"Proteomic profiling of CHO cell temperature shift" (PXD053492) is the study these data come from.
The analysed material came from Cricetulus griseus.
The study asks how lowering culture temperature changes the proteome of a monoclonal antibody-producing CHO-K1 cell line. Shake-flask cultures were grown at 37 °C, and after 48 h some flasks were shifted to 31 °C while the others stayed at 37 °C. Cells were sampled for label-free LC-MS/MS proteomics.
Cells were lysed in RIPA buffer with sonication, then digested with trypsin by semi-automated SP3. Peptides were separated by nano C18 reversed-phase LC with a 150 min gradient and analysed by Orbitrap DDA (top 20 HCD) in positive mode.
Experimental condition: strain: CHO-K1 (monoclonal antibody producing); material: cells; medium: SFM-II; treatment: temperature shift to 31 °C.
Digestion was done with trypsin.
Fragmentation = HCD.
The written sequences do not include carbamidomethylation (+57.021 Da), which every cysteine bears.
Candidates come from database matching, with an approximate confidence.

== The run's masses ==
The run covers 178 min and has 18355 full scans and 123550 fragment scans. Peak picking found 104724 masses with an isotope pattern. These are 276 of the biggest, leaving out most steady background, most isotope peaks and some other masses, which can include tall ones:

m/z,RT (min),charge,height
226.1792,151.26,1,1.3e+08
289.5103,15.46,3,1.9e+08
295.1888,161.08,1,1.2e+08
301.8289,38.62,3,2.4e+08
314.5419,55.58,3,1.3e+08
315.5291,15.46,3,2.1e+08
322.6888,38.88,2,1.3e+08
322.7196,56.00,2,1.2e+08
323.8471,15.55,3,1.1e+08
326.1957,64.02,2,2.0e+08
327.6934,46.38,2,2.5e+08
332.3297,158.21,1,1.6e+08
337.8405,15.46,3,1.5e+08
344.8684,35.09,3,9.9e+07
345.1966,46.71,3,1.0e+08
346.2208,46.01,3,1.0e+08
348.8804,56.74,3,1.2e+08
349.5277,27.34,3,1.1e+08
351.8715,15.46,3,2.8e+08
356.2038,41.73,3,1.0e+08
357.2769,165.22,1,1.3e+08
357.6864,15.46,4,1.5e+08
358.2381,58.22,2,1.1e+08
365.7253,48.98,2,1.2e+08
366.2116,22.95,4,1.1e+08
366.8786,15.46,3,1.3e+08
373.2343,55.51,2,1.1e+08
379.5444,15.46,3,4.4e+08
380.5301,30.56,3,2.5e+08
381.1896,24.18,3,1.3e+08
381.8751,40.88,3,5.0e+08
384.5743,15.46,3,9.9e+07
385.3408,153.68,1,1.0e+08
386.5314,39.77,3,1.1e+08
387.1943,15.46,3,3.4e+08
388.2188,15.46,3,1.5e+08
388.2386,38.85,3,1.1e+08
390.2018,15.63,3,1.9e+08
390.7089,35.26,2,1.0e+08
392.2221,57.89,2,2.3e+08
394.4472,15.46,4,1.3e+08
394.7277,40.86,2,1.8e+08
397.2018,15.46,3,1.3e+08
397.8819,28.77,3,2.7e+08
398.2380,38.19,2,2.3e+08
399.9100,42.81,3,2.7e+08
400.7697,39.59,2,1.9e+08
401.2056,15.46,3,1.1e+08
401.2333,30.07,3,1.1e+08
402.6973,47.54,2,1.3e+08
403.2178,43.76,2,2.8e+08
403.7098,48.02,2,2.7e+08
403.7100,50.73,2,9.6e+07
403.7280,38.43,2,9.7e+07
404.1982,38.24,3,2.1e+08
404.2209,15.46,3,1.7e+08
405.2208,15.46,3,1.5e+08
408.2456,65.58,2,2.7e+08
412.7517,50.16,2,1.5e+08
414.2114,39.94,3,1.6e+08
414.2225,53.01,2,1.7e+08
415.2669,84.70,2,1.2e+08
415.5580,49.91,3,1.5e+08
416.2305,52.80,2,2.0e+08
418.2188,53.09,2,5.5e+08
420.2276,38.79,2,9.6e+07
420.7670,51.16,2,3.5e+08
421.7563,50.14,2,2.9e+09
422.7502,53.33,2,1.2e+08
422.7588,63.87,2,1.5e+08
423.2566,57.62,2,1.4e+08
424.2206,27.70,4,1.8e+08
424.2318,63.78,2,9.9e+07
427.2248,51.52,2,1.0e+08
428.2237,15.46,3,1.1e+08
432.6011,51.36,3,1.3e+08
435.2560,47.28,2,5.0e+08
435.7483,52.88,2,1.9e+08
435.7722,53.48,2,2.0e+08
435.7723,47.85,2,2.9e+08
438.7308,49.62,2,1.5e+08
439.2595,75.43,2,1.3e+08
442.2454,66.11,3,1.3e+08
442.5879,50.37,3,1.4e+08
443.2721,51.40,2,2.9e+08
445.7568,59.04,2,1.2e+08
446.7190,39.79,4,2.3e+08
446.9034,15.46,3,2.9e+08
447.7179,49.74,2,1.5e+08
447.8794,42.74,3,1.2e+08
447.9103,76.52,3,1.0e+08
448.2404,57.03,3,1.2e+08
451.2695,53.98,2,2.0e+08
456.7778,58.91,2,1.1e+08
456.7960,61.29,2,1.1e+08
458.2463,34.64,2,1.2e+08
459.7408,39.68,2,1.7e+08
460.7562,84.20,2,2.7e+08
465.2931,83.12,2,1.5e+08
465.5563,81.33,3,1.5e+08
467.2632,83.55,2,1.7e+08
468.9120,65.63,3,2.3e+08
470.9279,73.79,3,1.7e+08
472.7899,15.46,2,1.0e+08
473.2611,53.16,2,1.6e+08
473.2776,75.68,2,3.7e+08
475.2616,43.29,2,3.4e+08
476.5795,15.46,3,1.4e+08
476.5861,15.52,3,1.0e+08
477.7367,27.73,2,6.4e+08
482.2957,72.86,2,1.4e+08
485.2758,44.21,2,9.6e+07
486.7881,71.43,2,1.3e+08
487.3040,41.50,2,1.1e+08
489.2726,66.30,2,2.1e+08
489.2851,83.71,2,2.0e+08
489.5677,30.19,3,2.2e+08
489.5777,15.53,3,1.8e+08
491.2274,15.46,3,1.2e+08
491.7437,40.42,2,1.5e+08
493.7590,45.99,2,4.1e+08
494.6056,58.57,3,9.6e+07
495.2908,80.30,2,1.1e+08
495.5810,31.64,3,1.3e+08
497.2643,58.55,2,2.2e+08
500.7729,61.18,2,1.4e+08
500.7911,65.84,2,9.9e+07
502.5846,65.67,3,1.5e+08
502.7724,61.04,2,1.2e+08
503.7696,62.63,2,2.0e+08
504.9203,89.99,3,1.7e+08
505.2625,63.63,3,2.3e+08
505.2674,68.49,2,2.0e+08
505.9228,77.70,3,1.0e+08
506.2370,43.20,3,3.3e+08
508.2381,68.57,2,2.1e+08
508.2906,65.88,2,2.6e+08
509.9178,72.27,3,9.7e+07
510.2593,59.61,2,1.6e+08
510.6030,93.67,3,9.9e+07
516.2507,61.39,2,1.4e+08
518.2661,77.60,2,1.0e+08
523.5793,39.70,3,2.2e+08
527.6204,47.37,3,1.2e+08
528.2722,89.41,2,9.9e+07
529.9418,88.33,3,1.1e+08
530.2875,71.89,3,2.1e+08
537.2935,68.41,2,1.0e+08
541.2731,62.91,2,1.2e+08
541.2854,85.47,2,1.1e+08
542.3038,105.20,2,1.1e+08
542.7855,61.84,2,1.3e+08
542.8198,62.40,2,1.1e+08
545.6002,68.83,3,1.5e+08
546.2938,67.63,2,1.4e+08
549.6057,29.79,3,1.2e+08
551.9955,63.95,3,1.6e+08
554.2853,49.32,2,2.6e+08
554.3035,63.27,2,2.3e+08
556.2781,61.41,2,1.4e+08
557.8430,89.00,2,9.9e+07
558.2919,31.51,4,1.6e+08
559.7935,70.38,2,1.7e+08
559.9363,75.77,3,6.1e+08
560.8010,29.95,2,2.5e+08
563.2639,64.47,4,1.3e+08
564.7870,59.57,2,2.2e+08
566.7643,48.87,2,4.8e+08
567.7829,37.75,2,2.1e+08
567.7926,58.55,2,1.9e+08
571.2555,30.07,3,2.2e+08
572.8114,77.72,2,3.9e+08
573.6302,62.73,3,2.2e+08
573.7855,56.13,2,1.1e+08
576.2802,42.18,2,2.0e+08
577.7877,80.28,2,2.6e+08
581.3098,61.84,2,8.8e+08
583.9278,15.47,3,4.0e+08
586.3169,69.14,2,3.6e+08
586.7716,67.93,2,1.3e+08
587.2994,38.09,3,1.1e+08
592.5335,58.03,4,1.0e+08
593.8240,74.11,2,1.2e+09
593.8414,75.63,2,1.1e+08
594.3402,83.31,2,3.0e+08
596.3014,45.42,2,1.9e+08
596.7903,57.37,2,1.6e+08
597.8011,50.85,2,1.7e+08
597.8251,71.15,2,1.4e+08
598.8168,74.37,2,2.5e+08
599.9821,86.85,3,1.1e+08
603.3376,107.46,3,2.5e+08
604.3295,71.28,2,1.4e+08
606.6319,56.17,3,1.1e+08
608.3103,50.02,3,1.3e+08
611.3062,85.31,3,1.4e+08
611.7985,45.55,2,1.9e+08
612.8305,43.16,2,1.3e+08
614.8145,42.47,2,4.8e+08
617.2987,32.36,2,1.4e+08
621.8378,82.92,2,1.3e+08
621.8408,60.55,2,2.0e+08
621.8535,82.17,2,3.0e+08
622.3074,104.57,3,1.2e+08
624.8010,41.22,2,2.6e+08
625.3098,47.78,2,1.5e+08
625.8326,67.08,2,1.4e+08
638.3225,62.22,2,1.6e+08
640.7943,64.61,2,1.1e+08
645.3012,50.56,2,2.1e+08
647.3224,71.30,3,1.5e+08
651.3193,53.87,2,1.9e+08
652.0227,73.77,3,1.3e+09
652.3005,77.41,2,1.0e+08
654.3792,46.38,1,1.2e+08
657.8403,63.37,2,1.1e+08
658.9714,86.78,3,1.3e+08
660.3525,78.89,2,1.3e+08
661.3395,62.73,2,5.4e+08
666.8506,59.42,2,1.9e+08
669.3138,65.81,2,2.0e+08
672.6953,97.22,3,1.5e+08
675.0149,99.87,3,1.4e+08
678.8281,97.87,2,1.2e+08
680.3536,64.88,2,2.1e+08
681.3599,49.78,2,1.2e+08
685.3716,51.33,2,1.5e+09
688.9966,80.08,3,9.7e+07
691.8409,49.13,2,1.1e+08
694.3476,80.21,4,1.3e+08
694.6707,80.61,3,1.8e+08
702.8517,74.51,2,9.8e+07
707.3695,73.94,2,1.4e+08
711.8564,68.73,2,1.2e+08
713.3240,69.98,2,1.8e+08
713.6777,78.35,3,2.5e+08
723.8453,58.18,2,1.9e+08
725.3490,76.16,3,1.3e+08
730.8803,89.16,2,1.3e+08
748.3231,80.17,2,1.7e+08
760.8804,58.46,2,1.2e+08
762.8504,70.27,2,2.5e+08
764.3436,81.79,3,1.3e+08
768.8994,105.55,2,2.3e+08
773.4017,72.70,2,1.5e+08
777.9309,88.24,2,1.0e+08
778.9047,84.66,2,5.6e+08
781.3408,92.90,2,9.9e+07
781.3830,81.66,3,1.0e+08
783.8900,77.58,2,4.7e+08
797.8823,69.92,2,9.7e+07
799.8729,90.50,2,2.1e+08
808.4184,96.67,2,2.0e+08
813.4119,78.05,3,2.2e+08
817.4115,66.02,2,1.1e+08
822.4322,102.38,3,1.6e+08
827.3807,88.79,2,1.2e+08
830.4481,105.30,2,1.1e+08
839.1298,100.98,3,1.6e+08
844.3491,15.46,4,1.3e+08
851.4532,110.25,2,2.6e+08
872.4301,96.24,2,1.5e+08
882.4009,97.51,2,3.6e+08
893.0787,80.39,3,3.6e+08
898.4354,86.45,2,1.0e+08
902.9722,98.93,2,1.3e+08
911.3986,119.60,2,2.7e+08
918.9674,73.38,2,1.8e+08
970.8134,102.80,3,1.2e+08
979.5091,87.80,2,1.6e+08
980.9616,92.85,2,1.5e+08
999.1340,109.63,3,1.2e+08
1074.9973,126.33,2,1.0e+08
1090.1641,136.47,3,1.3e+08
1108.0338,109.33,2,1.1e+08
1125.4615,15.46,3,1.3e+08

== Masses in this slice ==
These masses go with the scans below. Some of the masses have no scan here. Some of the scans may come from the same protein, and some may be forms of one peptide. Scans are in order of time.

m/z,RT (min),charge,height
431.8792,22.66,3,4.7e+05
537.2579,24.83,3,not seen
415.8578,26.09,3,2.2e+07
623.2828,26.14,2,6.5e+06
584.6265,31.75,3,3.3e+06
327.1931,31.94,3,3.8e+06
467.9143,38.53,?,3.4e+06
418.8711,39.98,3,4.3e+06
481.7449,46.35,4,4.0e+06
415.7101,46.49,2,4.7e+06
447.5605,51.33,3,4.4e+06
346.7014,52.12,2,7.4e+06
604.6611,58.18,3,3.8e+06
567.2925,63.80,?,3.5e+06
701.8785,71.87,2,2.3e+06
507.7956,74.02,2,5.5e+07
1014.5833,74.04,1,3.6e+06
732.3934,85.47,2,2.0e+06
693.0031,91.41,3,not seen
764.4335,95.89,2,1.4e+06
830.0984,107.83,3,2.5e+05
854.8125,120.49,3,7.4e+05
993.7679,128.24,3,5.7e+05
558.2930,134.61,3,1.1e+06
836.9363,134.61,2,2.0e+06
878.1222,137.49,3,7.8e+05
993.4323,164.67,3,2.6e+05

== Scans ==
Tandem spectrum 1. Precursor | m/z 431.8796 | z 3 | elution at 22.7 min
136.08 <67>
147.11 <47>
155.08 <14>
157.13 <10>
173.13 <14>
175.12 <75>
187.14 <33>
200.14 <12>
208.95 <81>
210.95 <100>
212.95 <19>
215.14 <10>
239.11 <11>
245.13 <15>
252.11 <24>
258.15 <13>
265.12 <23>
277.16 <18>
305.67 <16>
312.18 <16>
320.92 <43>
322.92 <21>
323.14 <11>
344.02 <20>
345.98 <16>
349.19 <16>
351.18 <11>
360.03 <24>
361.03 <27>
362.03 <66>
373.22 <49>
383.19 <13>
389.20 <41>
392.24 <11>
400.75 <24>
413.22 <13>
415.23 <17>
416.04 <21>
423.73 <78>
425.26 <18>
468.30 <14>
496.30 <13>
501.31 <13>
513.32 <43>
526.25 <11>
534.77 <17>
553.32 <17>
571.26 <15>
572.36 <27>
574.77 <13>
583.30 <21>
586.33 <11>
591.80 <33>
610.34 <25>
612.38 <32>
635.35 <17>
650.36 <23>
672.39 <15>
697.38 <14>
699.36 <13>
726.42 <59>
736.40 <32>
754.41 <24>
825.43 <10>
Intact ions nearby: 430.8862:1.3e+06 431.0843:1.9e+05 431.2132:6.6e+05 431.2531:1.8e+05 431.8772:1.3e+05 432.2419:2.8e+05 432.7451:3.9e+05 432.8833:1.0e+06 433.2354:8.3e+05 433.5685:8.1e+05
Call: AGPGGEAGSGGALHR [very strong, 99%]
Source protein: Zinc finger protein 219 (Znf219, G3HWQ5)
Peak labels: 175.12 -> y_1, 277.16 -> y_5++, 305.67 -> y_6++, 312.18 -> y_2, 349.19 -> y_7++, 389.20 -> y_13+++, 413.22 -> y_9++, 425.26 -> y_3, 496.30 -> y_4, 526.25 -> y_12-NH3++, 534.77 -> y_12++, 553.32 -> y_5, 574.77 -> y_13-NH3++, 583.30 -> y_13++, 610.34 -> y_6, 697.38 -> y_7, 736.40 -> y_8-H2O, 754.41 -> y_8, 825.43 -> y_9

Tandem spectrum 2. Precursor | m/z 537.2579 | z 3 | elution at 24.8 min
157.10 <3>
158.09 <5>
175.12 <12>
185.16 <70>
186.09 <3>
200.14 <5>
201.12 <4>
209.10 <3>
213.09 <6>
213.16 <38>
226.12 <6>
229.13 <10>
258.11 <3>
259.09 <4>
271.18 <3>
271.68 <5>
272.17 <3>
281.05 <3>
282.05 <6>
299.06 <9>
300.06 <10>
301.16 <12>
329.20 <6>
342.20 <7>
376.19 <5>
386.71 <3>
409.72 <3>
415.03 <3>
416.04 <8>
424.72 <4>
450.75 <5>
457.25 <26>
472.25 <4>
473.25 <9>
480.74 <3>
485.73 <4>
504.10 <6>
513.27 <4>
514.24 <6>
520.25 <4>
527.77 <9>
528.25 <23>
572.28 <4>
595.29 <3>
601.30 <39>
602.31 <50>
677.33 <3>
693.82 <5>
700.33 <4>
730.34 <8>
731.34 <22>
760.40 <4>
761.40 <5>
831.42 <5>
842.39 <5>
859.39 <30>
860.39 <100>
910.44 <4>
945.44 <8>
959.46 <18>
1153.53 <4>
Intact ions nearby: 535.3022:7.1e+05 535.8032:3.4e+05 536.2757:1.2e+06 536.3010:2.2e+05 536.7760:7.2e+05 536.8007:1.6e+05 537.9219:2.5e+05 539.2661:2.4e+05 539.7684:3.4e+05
Call: AGEVRPNGEGADPGAGR [moderate, 65%] / another sequence or form [very weak, 35%]
Source protein: Zinc finger protein 219 (Znf219, G3HWQ5), if the peptide is right
Peak labels: 158.09 -> y_1-NH3, 175.12 -> y_1, 229.13 -> y_5++, 258.11 -> b_3, 457.25 -> y_5, 513.27 -> b_5, 572.28 -> y_6, 700.33 -> y_8, 910.44 -> b_9, 1153.53 -> b_12
Probably co-isolated: IVEEPQSNR (2+), giving 213.16 -> b_2, 342.20 -> b_3, 376.19 -> y_3, 601.30 -> y_5, 730.34 -> y_6, 859.39 -> y_7

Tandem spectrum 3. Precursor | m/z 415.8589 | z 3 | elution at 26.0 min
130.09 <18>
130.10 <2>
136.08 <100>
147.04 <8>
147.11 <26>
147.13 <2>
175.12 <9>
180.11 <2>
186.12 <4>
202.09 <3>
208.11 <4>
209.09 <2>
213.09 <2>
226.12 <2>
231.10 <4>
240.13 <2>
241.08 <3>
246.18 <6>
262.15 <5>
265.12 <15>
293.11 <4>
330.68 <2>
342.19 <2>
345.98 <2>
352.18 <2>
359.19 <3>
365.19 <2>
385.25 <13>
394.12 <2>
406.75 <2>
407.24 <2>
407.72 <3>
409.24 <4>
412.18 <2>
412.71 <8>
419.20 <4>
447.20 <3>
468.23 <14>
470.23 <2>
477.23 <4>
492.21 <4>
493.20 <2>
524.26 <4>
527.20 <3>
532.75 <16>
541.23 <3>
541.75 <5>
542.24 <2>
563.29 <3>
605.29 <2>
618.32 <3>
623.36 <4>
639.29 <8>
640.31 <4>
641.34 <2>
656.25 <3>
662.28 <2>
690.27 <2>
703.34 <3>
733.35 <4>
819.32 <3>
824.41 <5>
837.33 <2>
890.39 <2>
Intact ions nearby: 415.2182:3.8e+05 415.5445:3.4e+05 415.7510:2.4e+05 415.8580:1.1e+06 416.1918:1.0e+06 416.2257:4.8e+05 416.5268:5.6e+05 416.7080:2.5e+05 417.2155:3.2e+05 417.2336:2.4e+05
Call: YEEGKDDYVK [very strong, 99%]
Source protein: Glutathione S-transferase (Gstp1, A0A8C2MT86)
Peak labels: 130.09 -> y_1-NH3, 136.08 -> Y immonium, 147.11 -> y_1, 186.12 -> int. GK, 246.18 -> y_2, 265.12 -> a_2, 293.11 -> b_2, 394.12 -> int. DDY, 409.24 -> y_3, 412.71 -> y_7++, 468.23 -> y_8-H2O++, 477.23 -> y_8++, 524.26 -> y_4, 532.75 -> y_9-H2O++, 541.23 -> b_9-H2O++, 541.75 -> y_9++, 639.29 -> y_5, 819.32 -> b_7-H2O, 824.41 -> y_7, 837.33 -> b_7

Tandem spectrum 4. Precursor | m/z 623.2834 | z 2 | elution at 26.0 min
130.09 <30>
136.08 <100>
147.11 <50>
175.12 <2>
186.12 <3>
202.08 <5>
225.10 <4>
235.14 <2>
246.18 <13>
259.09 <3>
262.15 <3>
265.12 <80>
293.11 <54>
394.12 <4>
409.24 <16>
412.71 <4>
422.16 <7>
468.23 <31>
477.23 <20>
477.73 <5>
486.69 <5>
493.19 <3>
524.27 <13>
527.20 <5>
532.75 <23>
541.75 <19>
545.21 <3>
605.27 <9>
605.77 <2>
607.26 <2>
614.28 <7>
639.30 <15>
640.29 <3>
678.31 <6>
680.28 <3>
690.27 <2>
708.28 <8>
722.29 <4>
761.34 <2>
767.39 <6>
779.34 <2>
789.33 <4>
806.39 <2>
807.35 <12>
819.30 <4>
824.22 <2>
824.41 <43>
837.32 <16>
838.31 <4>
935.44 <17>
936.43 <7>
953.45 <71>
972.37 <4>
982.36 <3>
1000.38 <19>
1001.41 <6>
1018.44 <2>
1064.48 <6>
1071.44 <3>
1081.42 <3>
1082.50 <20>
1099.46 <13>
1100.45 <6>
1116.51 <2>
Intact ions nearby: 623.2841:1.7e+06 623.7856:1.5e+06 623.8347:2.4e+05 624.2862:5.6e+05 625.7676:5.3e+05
Same neutral mass as scan 3, in a different charge state and at about the same time. Recurring here: that scan's y_2, y_3, y_4, y_5, y_7, y_7++, y_8++ and y_9++.
Call: YEEGKDDYVK [very strong, 99%]
Source protein: Glutathione S-transferase (Gstp1, A0A8C2MT86)
Peak labels: 130.09 -> y_1-NH3, 136.08 -> Y immonium, 147.11 -> y_1, 186.12 -> int. GK, 246.18 -> y_2, 259.09 -> int. EE, 265.12 -> a_2, 293.11 -> b_2, 409.24 -> y_3, 412.71 -> y_7++, 422.16 -> b_3, 468.23 -> y_8-H2O++, 477.23 -> y_8++, 524.27 -> y_4, 532.75 -> y_9-H2O++, 541.75 -> y_9++, 607.26 -> b_5, 614.28 -> p-H2O++, 639.30 -> y_5, 722.29 -> b_6, 767.39 -> y_6, 806.39 -> y_7-H2O, 824.41 -> y_7, 837.32 -> b_7, 935.44 -> y_8-H2O, 936.43 -> y_8-NH3, 953.45 -> y_8, 982.36 -> b_8-H2O, 1000.38 -> b_8, 1064.48 -> y_9-H2O, 1082.50 -> y_9, 1099.46 -> b_9

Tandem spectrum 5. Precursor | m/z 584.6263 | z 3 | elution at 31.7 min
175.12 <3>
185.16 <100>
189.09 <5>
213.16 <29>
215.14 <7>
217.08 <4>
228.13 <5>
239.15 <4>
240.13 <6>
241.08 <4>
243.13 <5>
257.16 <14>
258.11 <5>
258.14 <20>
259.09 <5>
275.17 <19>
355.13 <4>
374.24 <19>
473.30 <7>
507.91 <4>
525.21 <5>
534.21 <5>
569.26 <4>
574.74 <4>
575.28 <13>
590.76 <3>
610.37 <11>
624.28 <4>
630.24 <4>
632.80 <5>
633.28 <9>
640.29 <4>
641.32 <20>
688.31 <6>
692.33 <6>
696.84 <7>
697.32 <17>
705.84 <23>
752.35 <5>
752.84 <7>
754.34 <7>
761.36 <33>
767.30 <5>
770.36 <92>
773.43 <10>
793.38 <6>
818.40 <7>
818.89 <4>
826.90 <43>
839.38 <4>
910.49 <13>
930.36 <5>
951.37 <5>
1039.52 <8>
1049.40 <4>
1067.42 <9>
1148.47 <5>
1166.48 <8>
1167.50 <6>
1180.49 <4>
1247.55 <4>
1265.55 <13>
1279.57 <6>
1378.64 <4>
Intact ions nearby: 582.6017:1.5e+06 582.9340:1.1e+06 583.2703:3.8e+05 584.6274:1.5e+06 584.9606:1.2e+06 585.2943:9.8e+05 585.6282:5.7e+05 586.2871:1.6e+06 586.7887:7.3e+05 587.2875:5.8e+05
Call: VLEENQEHYHVVQK [very strong, 99%]
Source protein: Nuclear pore complex protein (Nup107, G3GY25)
Peak labels: 185.16 -> a_2, 213.16 -> b_2, 215.14 -> int. LE-CO, 228.13 -> int. VQ, 241.08 -> int. EE-H2O, 243.13 -> int. LE, 257.16 -> y_2-H2O, 258.11 -> int. QE, 258.14 -> y_2-NH3, 259.09 -> int. EE, 275.17 -> y_2, 374.24 -> y_3, 473.30 -> y_4, 610.37 -> y_5, 640.29 -> b_10++, 641.32 -> y_10++, 696.84 -> y_11-H2O++, 705.84 -> y_11++, 761.36 -> y_12-H2O++, 770.36 -> y_12++, 773.43 -> y_6, 826.90 -> y_13++, 910.49 -> y_7, 1279.57 -> b_10, 1378.64 -> b_11

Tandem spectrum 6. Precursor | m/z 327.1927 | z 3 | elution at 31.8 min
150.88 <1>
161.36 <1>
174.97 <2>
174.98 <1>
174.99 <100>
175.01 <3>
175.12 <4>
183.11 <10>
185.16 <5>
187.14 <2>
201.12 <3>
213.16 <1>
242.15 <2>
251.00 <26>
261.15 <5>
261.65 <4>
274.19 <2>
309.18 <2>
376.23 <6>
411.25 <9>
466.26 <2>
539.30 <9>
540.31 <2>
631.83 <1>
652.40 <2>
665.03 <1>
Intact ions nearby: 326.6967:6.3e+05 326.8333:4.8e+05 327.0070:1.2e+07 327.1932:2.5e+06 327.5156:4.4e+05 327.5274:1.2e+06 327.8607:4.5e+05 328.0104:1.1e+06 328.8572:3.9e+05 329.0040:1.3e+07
Call: EVVLQHVR [very strong, 99%]
Source protein: Thrombomodulin (Thbd, A0A8C2LUW1)
Peak labels: 175.12 -> y_1, 201.12 -> a_2, 261.65 -> y_4-NH3++, 274.19 -> y_2, 376.23 -> y_6++, 411.25 -> y_3, 539.30 -> y_4

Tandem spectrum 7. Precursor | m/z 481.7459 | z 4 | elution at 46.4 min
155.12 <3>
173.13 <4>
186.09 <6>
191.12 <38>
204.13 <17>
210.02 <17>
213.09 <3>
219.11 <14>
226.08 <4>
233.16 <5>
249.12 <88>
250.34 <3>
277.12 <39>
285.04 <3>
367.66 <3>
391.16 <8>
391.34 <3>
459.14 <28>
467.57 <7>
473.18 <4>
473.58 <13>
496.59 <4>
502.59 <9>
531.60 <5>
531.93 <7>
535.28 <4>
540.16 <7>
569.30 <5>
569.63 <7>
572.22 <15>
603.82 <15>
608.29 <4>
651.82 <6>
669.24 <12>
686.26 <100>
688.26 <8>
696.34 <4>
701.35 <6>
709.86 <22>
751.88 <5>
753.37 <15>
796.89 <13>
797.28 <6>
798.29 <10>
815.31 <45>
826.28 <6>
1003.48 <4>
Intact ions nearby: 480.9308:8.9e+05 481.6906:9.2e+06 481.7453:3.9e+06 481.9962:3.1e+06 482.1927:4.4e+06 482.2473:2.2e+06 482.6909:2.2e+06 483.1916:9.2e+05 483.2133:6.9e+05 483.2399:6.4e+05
Call: AFLSSPDHVNRPINGN[Deamidated]GK [weak, 55%] / AFLSSPDHVNRPIN[Deamidated]GNGK [very weak, 25%] / AFLSSPDHVN[Deamidated]RPINGNGK [very weak, 5%]
Source protein: Glutathione S-transferase (Gstp1, A0A8C2MT86)
Peak labels, taking the likeliest candidate: 191.12 -> a_2, 204.13 -> y_2, 219.11 -> b_2, 473.58 -> y_13+++, 502.59 -> y_14+++, 531.60 -> y_15+++, 531.93 -> y_15+++ iso1, 535.28 -> y_10++, 569.30 -> y_16+++, 569.63 -> y_16+++ iso1, 603.82 -> y_11++, 701.35 -> y_13-NH3++, 709.86 -> y_13++, 753.37 -> y_14++, 796.89 -> y_15++

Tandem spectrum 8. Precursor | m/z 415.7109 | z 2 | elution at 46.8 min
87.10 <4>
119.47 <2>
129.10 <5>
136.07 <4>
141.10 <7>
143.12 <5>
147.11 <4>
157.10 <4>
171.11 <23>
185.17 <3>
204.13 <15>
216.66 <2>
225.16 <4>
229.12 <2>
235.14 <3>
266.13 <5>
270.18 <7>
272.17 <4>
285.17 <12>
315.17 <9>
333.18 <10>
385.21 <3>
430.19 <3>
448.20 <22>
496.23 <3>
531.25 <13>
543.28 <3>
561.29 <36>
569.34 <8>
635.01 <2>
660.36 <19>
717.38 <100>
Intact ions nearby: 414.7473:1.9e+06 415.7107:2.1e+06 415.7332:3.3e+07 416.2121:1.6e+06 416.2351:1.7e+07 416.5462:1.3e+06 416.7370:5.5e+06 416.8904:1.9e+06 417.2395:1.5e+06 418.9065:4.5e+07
Call: no reliable match

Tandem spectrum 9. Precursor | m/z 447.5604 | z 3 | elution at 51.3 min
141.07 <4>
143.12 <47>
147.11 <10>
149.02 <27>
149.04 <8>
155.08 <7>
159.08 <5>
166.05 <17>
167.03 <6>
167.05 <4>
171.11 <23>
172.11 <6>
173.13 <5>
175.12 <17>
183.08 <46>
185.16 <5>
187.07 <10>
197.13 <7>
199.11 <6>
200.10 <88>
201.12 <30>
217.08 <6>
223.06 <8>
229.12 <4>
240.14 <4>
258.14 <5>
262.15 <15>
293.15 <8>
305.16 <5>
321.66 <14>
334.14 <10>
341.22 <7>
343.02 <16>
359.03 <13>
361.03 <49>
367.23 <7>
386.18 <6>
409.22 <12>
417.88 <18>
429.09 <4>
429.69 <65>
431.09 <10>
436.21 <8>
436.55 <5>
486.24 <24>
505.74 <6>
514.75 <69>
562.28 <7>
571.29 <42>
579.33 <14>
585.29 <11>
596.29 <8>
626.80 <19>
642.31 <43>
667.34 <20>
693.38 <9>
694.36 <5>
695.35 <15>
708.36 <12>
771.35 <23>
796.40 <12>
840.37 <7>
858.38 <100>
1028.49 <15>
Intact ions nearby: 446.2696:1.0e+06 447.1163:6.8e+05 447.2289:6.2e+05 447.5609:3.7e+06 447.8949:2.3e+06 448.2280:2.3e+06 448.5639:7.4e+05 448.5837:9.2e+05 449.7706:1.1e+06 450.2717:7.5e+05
Call: AQLGISEGHWSR [very strong, 99%]
Source protein: Thrombomodulin (Thbd, A0A8C2LUW1)
Peak labels: 143.12 -> int. LG-CO, 159.08 -> int. EG-CO, 171.11 -> int. LG, 172.11 -> a_2, 173.13 -> int. IS-CO, 175.12 -> y_1, 183.08 -> b_2-NH3, 187.07 -> int. EG, 200.10 -> b_2, 201.12 -> int. IS, 217.08 -> int. SE, 240.14 -> int. GIS-H2O, 258.14 -> int. GIS, 262.15 -> y_2, 293.15 -> y_4++, 321.66 -> y_5++, 386.18 -> y_6++, 429.69 -> y_7++, 486.24 -> y_8++, 505.74 -> y_9-H2O++, 514.75 -> y_9++, 562.28 -> y_10-H2O++, 571.29 -> y_10++, 585.29 -> y_4, 626.80 -> y_11-NH3++, 642.31 -> y_5, 771.35 -> y_6, 840.37 -> y_7-H2O, 858.38 -> y_7, 1028.49 -> y_9

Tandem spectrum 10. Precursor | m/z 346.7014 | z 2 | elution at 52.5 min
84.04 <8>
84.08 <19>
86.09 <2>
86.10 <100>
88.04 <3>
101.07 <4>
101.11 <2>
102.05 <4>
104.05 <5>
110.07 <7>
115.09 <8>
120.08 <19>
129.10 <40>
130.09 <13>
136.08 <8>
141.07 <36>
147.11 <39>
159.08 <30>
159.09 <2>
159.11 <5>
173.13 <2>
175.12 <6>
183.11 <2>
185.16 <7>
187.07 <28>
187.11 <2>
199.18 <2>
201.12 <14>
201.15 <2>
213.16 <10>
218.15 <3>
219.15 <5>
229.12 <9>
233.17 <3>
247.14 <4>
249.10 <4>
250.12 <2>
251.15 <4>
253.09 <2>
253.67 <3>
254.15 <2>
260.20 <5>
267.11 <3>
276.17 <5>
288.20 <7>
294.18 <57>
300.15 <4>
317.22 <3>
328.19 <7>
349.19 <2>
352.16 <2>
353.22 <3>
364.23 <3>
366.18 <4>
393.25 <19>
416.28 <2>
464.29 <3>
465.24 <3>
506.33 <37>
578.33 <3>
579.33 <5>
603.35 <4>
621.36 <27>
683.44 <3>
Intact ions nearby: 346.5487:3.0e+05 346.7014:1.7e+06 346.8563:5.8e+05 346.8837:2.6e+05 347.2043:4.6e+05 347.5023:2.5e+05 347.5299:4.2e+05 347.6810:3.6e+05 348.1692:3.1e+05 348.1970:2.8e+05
Call: no reliable match

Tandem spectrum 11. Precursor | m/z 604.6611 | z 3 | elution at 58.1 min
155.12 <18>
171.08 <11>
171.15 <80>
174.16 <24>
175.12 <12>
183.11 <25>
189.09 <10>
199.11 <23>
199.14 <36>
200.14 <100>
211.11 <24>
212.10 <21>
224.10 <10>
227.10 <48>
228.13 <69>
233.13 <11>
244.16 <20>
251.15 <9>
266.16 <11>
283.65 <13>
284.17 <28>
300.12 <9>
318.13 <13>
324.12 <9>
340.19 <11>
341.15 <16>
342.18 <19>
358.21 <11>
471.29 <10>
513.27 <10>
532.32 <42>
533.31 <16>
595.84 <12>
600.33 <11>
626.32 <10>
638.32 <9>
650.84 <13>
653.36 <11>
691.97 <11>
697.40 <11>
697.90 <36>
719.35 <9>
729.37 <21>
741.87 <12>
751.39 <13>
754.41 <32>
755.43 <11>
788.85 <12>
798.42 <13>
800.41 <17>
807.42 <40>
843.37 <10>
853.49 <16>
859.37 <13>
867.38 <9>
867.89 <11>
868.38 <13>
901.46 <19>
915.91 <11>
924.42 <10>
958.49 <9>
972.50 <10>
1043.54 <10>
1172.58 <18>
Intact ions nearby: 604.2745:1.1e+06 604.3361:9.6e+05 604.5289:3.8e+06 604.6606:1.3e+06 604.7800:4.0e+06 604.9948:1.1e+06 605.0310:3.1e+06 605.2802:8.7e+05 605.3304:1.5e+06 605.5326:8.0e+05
Call: VVIAEKEAATAEELNPK [very strong, 99%]
Source protein: Nucleosome assembly protein 1-like 4 (Nap1l4, A0A8C2MEZ2)
Peak labels: 171.15 -> a_2, 199.14 -> b_2, 244.16 -> y_2, 358.21 -> y_3, 471.29 -> y_4, 513.27 -> y_10-H2O++, 533.31 -> b_11-H2O++, 600.33 -> y_5, 650.84 -> y_12++, 729.37 -> y_6, 741.87 -> y_14-H2O++, 798.42 -> y_15-H2O++, 800.41 -> y_7, 807.42 -> y_15++, 901.46 -> y_8, 972.50 -> y_9, 1043.54 -> y_10, 1172.58 -> y_11

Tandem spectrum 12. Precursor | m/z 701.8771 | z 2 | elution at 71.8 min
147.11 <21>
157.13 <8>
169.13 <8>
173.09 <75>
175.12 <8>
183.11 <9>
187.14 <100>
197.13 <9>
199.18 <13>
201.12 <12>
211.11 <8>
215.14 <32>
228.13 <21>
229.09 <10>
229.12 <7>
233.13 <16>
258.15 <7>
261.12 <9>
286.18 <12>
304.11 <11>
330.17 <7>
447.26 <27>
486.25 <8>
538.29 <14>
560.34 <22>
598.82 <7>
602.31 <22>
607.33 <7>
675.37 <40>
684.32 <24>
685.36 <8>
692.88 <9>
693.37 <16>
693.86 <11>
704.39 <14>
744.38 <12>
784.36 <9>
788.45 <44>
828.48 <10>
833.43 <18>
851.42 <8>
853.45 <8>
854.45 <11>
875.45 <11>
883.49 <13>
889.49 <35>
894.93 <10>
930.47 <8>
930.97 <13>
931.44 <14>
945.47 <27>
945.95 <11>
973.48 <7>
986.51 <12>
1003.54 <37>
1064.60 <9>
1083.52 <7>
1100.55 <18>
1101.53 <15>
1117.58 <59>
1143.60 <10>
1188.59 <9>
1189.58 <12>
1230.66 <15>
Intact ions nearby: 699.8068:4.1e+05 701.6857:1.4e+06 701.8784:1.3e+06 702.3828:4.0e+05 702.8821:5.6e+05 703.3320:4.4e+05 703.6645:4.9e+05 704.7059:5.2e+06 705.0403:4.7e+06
Call: TALNNTLDLSNVK [very strong, 99%]
Source protein: WASH complex subunit 5 (Washc5, A0A9J7K1W0)
Peak labels: 147.11 -> y_1, 173.09 -> b_2, 183.11 -> int. LS-H2O, 187.14 -> int. TL-CO, 197.13 -> int. TL-H2O, 201.12 -> int. LS, 215.14 -> int. TL, 228.13 -> int. LN, 229.09 -> int. NN, 229.12 -> int. LD, 286.18 -> b_3, 330.17 -> int. TLD, 447.26 -> y_4, 560.34 -> y_5, 607.33 -> y_11-NH3++, 675.37 -> y_6, 692.88 -> p-H2O++, 788.45 -> y_7, 889.49 -> y_8, 986.51 -> y_9-NH3, 1003.54 -> y_9, 1100.55 -> y_10-NH3, 1117.58 -> y_10, 1230.66 -> y_11

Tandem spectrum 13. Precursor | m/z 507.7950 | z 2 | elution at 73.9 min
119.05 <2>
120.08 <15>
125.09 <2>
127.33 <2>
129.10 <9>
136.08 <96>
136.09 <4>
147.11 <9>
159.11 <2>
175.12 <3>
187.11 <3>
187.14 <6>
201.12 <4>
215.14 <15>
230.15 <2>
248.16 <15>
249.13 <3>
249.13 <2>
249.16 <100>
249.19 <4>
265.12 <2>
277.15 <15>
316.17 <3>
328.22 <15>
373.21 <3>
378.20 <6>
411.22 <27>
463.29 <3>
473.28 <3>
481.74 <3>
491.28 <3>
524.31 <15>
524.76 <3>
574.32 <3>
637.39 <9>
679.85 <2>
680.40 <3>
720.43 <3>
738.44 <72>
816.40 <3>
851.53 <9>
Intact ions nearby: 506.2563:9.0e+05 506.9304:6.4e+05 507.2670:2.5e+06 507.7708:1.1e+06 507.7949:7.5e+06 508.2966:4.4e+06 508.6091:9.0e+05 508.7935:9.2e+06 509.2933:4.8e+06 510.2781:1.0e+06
Call: YITLIYTK [very strong, 99%]
Source protein: Glutathione S-transferase (Gstp1, A0A8C2MT86)
Peak labels: 129.10 -> y_1-H2O, 136.08 -> Y immonium, 147.11 -> y_1, 187.14 -> int. IT-CO, 215.14 -> int. IT, 230.15 -> y_2-H2O, 248.16 -> y_2, 249.16 -> a_2, 265.12 -> int. YT, 277.15 -> b_2, 328.22 -> int. ITL, 378.20 -> b_3, 411.22 -> y_3, 473.28 -> b_4-H2O, 491.28 -> b_4, 524.31 -> y_4, 637.39 -> y_5, 720.43 -> y_6-H2O, 738.44 -> y_6, 851.53 -> y_7

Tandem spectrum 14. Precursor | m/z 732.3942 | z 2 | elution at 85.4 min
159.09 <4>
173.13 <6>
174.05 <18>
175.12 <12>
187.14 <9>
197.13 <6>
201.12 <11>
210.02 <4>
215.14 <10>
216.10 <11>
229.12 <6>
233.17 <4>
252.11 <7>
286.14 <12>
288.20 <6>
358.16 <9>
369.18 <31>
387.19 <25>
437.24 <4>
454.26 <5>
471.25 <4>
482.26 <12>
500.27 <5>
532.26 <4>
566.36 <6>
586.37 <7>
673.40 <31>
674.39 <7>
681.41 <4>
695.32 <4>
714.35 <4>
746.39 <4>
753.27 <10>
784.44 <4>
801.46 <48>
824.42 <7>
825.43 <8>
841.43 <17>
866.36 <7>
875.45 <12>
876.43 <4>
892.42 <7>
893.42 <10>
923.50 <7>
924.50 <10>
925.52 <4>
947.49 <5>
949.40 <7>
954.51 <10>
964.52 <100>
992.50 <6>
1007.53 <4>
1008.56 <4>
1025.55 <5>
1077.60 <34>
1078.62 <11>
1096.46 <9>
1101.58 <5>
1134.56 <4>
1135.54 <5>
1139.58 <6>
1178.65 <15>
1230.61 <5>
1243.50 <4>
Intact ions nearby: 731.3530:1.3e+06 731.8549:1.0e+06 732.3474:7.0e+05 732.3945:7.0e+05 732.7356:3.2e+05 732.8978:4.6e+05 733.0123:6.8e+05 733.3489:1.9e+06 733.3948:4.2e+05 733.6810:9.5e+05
Call: GDLTLYQSNAILR [very strong, 98%]
Source protein: Glutathione S-transferase (Gstp1, A0A8C2MT86)
Peak labels: 175.12 -> y_1, 187.14 -> int. LT-CO, 197.13 -> int. LT-H2O, 201.12 -> int. DL-CO, 215.14 -> int. LT, 216.10 -> int. QS, 229.12 -> int. DL, 286.14 -> b_3, 288.20 -> y_2, 369.18 -> b_4-H2O, 387.19 -> b_4, 482.26 -> b_5-H2O, 500.27 -> b_5, 586.37 -> y_5, 673.40 -> y_6, 784.44 -> y_7-NH3, 801.46 -> y_7, 947.49 -> y_8-NH3, 964.52 -> y_8, 1077.60 -> y_9, 1178.65 -> y_10

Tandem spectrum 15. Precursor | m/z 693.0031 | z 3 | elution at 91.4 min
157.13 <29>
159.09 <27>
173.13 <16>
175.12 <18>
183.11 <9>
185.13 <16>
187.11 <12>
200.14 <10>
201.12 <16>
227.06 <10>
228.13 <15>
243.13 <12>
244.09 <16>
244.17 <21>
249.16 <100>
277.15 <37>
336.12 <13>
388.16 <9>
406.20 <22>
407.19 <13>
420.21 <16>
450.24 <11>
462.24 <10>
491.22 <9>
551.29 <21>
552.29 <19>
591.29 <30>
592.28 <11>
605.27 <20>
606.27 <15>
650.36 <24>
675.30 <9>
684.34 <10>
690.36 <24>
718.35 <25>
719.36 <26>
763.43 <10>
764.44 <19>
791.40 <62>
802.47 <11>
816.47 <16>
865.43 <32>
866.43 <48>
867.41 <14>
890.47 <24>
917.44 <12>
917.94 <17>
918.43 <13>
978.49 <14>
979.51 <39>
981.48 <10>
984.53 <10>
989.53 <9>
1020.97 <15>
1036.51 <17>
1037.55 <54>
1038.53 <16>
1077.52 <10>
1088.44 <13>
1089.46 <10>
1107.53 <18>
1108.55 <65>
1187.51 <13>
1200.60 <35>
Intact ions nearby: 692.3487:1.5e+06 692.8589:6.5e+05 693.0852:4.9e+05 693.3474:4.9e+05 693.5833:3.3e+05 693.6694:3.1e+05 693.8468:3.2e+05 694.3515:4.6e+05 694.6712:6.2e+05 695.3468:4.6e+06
Call: DQGQSWKEEVVTVETWR [very strong, 99%]
Source protein: Glutathione S-transferase (Gstp1, A0A8C2MT86)
Peak labels: 159.09 -> W immonium, 175.12 -> y_1, 227.06 -> b_2-NH3, 244.09 -> b_2, 462.24 -> y_3, 591.29 -> y_4, 690.36 -> y_5, 791.40 -> y_6, 890.47 -> y_7, 917.44 -> y_15++, 917.94 -> y_15++ iso1, 981.48 -> y_16++, 989.53 -> y_8, 1088.44 -> b_9, 1187.51 -> b_10

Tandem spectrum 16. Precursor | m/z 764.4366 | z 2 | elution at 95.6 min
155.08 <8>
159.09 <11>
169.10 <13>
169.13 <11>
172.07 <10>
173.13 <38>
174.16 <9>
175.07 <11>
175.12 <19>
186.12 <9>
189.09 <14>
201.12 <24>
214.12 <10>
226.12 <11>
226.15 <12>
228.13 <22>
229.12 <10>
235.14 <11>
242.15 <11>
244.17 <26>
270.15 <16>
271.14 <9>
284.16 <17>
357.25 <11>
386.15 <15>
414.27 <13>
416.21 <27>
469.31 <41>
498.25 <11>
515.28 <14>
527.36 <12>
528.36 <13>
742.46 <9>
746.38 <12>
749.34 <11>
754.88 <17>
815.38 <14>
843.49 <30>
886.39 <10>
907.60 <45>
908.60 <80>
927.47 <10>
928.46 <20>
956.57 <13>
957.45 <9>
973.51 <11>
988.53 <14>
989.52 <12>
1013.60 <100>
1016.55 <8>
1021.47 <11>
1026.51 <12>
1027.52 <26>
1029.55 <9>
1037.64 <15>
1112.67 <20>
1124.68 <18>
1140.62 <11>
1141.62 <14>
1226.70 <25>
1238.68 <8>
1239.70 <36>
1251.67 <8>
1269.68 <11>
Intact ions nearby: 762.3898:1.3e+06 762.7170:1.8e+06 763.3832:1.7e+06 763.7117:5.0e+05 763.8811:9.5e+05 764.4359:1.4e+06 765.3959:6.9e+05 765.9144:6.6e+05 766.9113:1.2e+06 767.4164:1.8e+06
Call: STINVGLTSIANLPK [very strong, 99%]
Source protein: Acidic leucine-rich nuclear phosphoprotein 32 family member (Anp32a, A0A8C2QN80)
Peak labels: 189.09 -> b_2, 226.15 -> y_2-H2O, 244.17 -> y_2, 284.16 -> b_3-H2O, 357.25 -> y_3, 416.21 -> b_4, 498.25 -> b_5-NH3, 515.28 -> b_5, 843.49 -> y_8, 956.57 -> y_9, 1013.60 -> y_10, 1112.67 -> y_11, 1226.70 -> y_12

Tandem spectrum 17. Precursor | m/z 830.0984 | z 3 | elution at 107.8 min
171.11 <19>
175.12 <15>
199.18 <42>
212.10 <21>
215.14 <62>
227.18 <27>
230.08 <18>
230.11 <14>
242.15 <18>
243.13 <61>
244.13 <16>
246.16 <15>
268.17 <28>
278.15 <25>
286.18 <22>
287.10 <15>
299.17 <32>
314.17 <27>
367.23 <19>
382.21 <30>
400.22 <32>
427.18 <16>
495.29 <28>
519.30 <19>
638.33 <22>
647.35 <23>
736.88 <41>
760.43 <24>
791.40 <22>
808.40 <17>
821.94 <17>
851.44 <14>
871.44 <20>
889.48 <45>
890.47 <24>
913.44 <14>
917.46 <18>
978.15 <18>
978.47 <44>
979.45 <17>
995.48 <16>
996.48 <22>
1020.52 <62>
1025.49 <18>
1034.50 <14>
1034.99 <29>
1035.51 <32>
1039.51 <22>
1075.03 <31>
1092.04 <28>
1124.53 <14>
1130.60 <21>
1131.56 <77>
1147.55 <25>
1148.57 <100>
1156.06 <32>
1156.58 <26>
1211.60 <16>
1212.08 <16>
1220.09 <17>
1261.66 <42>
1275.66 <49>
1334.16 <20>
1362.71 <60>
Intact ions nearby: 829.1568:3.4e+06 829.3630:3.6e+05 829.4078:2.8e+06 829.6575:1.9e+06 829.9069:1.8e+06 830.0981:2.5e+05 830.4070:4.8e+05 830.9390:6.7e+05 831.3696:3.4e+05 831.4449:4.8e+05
Call: ILLADQGQSWKEEVVTVETWR isolated at M+1 [weak, 40%] / ILLADQ[Deamidated]GQSWKEEVVTVETWR [very weak, 10%] / another sequence or form [weak, 50%]
Source protein: Glutathione S-transferase (Gstp1, A0A8C2MT86), if the peptide is right
Peak labels, taking the likeliest candidate: 175.12 -> y_1, 199.18 -> a_2, 227.18 -> b_2, 791.40 -> y_6, 890.47 -> y_7, 917.46 -> y_15++, 1148.57 -> b_20-NH3++

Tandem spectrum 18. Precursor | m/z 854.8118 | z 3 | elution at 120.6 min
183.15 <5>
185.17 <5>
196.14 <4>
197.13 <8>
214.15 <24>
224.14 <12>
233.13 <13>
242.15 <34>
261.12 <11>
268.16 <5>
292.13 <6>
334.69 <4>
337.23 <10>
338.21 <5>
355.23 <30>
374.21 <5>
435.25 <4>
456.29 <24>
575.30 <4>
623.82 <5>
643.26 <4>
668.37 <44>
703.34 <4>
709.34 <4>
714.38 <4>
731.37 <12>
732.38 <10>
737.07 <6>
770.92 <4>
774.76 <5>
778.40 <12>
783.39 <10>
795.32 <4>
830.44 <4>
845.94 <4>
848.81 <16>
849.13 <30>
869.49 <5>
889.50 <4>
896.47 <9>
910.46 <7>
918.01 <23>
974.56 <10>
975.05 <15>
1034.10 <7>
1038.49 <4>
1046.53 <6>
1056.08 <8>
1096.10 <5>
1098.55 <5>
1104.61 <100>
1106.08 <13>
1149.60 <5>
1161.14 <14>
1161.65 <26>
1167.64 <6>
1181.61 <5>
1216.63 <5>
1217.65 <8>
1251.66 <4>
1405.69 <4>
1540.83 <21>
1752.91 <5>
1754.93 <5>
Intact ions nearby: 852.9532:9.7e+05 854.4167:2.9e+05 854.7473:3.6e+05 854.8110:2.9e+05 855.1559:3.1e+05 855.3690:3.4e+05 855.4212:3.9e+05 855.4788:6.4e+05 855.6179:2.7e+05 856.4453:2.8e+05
Call: QLLPYIGSVRPLVTELDPDAPIR [strong, 90%]
Source protein: Nuclear pore complex protein (Nup107, G3GY25)
Peak labels: 214.15 -> a_2, 224.14 -> b_2-H2O, 233.13 -> int. PY-CO, 242.15 -> b_2, 261.12 -> int. PY, 334.69 -> y_6++, 337.23 -> b_3-H2O, 338.21 -> b_3-NH3, 355.23 -> b_3, 374.21 -> int. LPY, 435.25 -> b_4-NH3, 456.29 -> y_4, 668.37 -> y_6, 783.39 -> y_7, 848.81 -> p-H2O+++, 849.13 -> p-NH3+++, 889.50 -> y_16++, 896.47 -> y_8, 918.01 -> y_17++, 974.56 -> y_18++, 1056.08 -> y_19++, 1096.10 -> y_20-NH3++, 1104.61 -> y_20++, 1161.14 -> y_21++, 1161.65 -> y_21++ iso1

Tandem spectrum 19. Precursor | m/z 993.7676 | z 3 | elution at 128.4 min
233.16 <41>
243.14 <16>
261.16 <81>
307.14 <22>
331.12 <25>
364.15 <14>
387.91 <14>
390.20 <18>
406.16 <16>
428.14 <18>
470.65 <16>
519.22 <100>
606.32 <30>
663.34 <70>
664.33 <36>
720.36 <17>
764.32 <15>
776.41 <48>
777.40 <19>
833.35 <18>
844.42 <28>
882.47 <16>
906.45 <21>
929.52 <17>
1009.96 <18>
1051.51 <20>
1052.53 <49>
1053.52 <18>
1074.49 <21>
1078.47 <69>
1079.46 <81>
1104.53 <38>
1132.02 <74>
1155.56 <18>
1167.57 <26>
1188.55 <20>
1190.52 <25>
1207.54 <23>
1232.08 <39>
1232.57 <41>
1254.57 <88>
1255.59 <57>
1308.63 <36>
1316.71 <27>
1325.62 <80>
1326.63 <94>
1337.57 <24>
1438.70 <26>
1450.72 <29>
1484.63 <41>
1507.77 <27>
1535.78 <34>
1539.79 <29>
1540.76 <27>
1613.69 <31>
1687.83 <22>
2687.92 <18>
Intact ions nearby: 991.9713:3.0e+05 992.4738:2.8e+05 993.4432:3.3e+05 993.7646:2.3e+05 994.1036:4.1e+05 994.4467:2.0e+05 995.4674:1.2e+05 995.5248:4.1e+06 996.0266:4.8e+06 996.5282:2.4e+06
Call: no confident match

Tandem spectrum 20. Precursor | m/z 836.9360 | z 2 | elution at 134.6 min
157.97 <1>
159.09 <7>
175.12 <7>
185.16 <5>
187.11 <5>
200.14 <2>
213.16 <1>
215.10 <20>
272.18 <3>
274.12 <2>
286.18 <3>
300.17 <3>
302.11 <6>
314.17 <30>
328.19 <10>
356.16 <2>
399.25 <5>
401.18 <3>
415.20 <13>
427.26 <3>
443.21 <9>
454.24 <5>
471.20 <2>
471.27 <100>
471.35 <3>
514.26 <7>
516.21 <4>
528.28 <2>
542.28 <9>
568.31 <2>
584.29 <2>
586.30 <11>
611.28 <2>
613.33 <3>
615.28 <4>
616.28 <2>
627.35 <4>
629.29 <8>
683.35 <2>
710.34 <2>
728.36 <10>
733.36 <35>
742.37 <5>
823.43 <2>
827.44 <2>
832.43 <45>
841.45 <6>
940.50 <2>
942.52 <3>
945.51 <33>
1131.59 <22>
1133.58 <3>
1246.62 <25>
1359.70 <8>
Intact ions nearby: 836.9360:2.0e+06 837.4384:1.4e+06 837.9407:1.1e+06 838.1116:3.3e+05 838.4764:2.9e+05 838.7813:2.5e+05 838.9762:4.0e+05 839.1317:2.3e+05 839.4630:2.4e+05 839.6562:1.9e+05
Call: VDVIDWLVFDPAQR [very strong, 99%]
Source protein: Nuclear pore complex protein (Nup107, G3GY25)
Peak labels: 159.09 -> W immonium, 175.12 -> y_1, 185.16 -> int. VI-CO, 187.11 -> a_2, 213.16 -> int. VI, 215.10 -> b_2, 272.18 -> int. WL-CO, 274.12 -> int. DW-CO, 286.18 -> a_3, 300.17 -> int. WL, 302.11 -> int. DW, 314.17 -> b_3, 328.19 -> int. DVI, 415.20 -> int. IDW, 427.26 -> b_4, 443.21 -> int. DVID, 454.24 -> y_4-NH3, 471.27 -> y_4, 514.26 -> int. VIDW, 528.28 -> int. IDWL, 542.28 -> b_5, 586.30 -> y_5, 710.34 -> b_6-H2O, 728.36 -> b_6, 733.36 -> y_6, 823.43 -> b_7-H2O, 832.43 -> y_7, 841.45 -> b_7, 940.50 -> b_8, 945.51 -> y_8, 1131.59 -> y_9, 1246.62 -> y_10, 1359.70 -> y_11

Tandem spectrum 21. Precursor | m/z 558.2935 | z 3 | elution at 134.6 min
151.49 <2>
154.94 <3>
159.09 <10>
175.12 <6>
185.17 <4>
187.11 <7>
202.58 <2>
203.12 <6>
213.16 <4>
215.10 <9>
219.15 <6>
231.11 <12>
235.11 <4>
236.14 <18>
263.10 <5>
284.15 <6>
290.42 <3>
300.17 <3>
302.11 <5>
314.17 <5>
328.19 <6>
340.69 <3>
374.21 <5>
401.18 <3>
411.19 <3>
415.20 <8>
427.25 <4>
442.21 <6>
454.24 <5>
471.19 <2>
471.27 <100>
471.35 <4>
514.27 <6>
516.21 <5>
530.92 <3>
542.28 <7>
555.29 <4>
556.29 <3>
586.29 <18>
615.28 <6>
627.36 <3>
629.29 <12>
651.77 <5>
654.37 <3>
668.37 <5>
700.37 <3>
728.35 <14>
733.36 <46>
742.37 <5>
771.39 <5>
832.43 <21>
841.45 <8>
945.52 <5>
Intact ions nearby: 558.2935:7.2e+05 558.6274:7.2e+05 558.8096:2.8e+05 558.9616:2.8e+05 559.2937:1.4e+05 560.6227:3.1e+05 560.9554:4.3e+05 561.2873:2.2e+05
Same neutral mass as scan 20, in a different charge state and at about the same time. Shared peaks include scan 20's b_6, b_7, y_1, y_4, y_5, y_6, y_7 and y_8.
Call: VDVIDWLVFDPAQR [very strong, 99%]
Source protein: Nuclear pore complex protein (Nup107, G3GY25)
Peak labels: 159.09 -> W immonium, 175.12 -> y_1, 185.17 -> int. VI-CO, 187.11 -> a_2, 213.16 -> int. VI, 215.10 -> b_2, 235.11 -> int. FD-CO, 236.14 -> y_4++, 263.10 -> int. FD, 300.17 -> int. WL, 302.11 -> int. DW, 314.17 -> b_3, 328.19 -> int. DVI, 374.21 -> y_3, 415.20 -> int. IDW, 427.25 -> b_4, 454.24 -> y_4-NH3, 471.27 -> y_4, 514.27 -> int. VIDW, 542.28 -> b_5, 586.29 -> y_5, 700.37 -> a_6, 728.35 -> b_6, 733.36 -> y_6, 832.43 -> y_7, 841.45 -> b_7, 945.52 -> y_8

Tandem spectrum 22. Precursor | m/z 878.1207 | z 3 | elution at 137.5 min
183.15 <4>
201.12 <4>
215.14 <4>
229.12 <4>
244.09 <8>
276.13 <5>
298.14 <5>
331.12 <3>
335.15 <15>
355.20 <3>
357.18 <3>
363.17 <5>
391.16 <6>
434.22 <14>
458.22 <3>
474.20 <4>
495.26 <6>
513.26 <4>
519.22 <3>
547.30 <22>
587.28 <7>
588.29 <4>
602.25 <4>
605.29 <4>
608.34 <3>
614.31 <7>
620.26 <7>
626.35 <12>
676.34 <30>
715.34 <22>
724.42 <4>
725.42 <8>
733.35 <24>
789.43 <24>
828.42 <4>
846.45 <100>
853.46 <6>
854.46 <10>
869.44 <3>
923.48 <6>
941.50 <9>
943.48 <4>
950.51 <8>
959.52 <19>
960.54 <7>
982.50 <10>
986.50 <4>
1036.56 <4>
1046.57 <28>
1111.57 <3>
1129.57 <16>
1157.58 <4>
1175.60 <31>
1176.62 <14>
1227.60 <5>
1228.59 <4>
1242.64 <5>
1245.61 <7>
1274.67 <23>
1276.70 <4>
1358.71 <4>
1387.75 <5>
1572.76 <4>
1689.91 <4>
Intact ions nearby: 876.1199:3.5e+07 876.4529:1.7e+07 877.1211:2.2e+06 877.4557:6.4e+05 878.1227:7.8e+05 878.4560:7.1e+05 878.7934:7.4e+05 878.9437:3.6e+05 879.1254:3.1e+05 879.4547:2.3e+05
Call: GADFQTLPIGSSAIVESLGLELVCR [very strong, 99%]
Source protein: Thrombomodulin (Thbd, A0A8C2LUW1)
Peak labels: 201.12 -> int. SL, 215.14 -> int. TL, 229.12 -> int. VE, 244.09 -> b_3, 276.13 -> int. FQ, 335.15 -> y_2, 355.20 -> int. PIGS, 363.17 -> a_4, 391.16 -> b_4, 434.22 -> y_3, 513.26 -> int. PIGSSA, 519.22 -> b_5, 547.30 -> y_4, 602.25 -> b_6-H2O, 620.26 -> b_6, 676.34 -> y_5, 715.34 -> b_7-H2O, 733.35 -> b_7, 789.43 -> y_6, 828.42 -> y_7-H2O, 846.45 -> y_7, 941.50 -> y_18-H2O++, 943.48 -> b_9, 950.51 -> y_18++, 959.52 -> y_8, 982.50 -> b_10-H2O, 1046.57 -> y_9, 1157.58 -> y_10-H2O, 1175.60 -> y_10, 1227.60 -> b_13-H2O, 1228.59 -> b_13-NH3, 1245.61 -> b_13, 1274.67 -> y_11, 1358.71 -> b_14, 1387.75 -> y_12, 1689.91 -> y_16

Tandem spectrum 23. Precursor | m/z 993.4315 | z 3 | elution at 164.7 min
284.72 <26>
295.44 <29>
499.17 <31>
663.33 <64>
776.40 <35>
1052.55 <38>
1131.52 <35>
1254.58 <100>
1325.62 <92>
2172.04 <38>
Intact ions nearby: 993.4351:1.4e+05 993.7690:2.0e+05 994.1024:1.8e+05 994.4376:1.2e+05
Call: ASGDGESLDEDSEFTLASDFEIGHFFR [weak, 60%] / another sequence or form [weak, 40%]
Source protein: Nucleosome assembly protein 1-like 4 (Nap1l4, A0A8C2MEZ2), if the peptide is right
Peak labels: 499.17 -> b_6-H2O, 663.33 -> y_5, 1052.55 -> y_8, 1131.52 -> y_19++, 1254.58 -> y_10, 1325.62 -> y_11

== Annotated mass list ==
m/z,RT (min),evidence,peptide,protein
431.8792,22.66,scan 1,AGPGGEAGSGGALHR,Znf219
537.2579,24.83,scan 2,AGEVRPNGEGADPGAGR (uncertain),"Znf219, if the peptide is right"
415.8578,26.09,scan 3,YEEGKDDYVK,Gstp1
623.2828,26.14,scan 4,YEEGKDDYVK,Gstp1
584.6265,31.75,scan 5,VLEENQEHYHVVQK,Nup107
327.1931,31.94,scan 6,EVVLQHVR,Thbd
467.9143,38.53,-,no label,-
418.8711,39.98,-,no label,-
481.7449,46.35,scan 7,AFLSSPDHVNRPINGN[Deamidated]GK (site uncertain),Gstp1
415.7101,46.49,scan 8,no label,-
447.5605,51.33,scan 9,AQLGISEGHWSR,Thbd
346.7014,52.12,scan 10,no label,-
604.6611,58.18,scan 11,VVIAEKEAATAEELNPK,Nap1l4
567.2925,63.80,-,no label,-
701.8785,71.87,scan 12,TALNNTLDLSNVK,Washc5
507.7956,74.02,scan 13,YITLIYTK,Gstp1
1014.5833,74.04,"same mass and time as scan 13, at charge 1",YITLIYTK,Gstp1
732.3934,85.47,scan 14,GDLTLYQSNAILR,Gstp1
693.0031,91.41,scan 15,DQGQSWKEEVVTVETWR,Gstp1
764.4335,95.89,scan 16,STINVGLTSIANLPK,Anp32a
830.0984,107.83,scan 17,ILLADQGQSWKEEVVTVETWR isolated at M+1 (only a guess),"Gstp1, if the peptide is right"
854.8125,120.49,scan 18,QLLPYIGSVRPLVTELDPDAPIR,Nup107
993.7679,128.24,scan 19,no label,-
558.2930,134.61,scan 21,VDVIDWLVFDPAQR,Nup107
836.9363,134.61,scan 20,VDVIDWLVFDPAQR,Nup107
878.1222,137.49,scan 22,GADFQTLPIGSSAIVESLGLELVCR,Thbd
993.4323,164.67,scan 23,ASGDGESLDEDSEFTLASDFEIGHFFR (uncertain),"Nap1l4, if the peptide is right"

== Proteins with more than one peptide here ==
- Scans 3, 4, 7, 13, 14 and 15: 5 peptides of Glutathione S-transferase (Gstp1, A0A8C2MT86). These scans cover residues 24-40, 59-71, 104-121 and 192-209 of its 210 residues. Scan 17 may belong here too.
- Scans 5, 18, 20 and 21: 3 peptides of Nuclear pore complex protein (Nup107, G3GY25). These scans cover residues 314-336, 510-523 and 678-691 of its 931 residues.
- Scans 6, 9 and 22: 3 peptides of Thrombomodulin (Thbd, A0A8C2LUW1). These scans cover residues 201-237 and 562-569 of its 577 residues.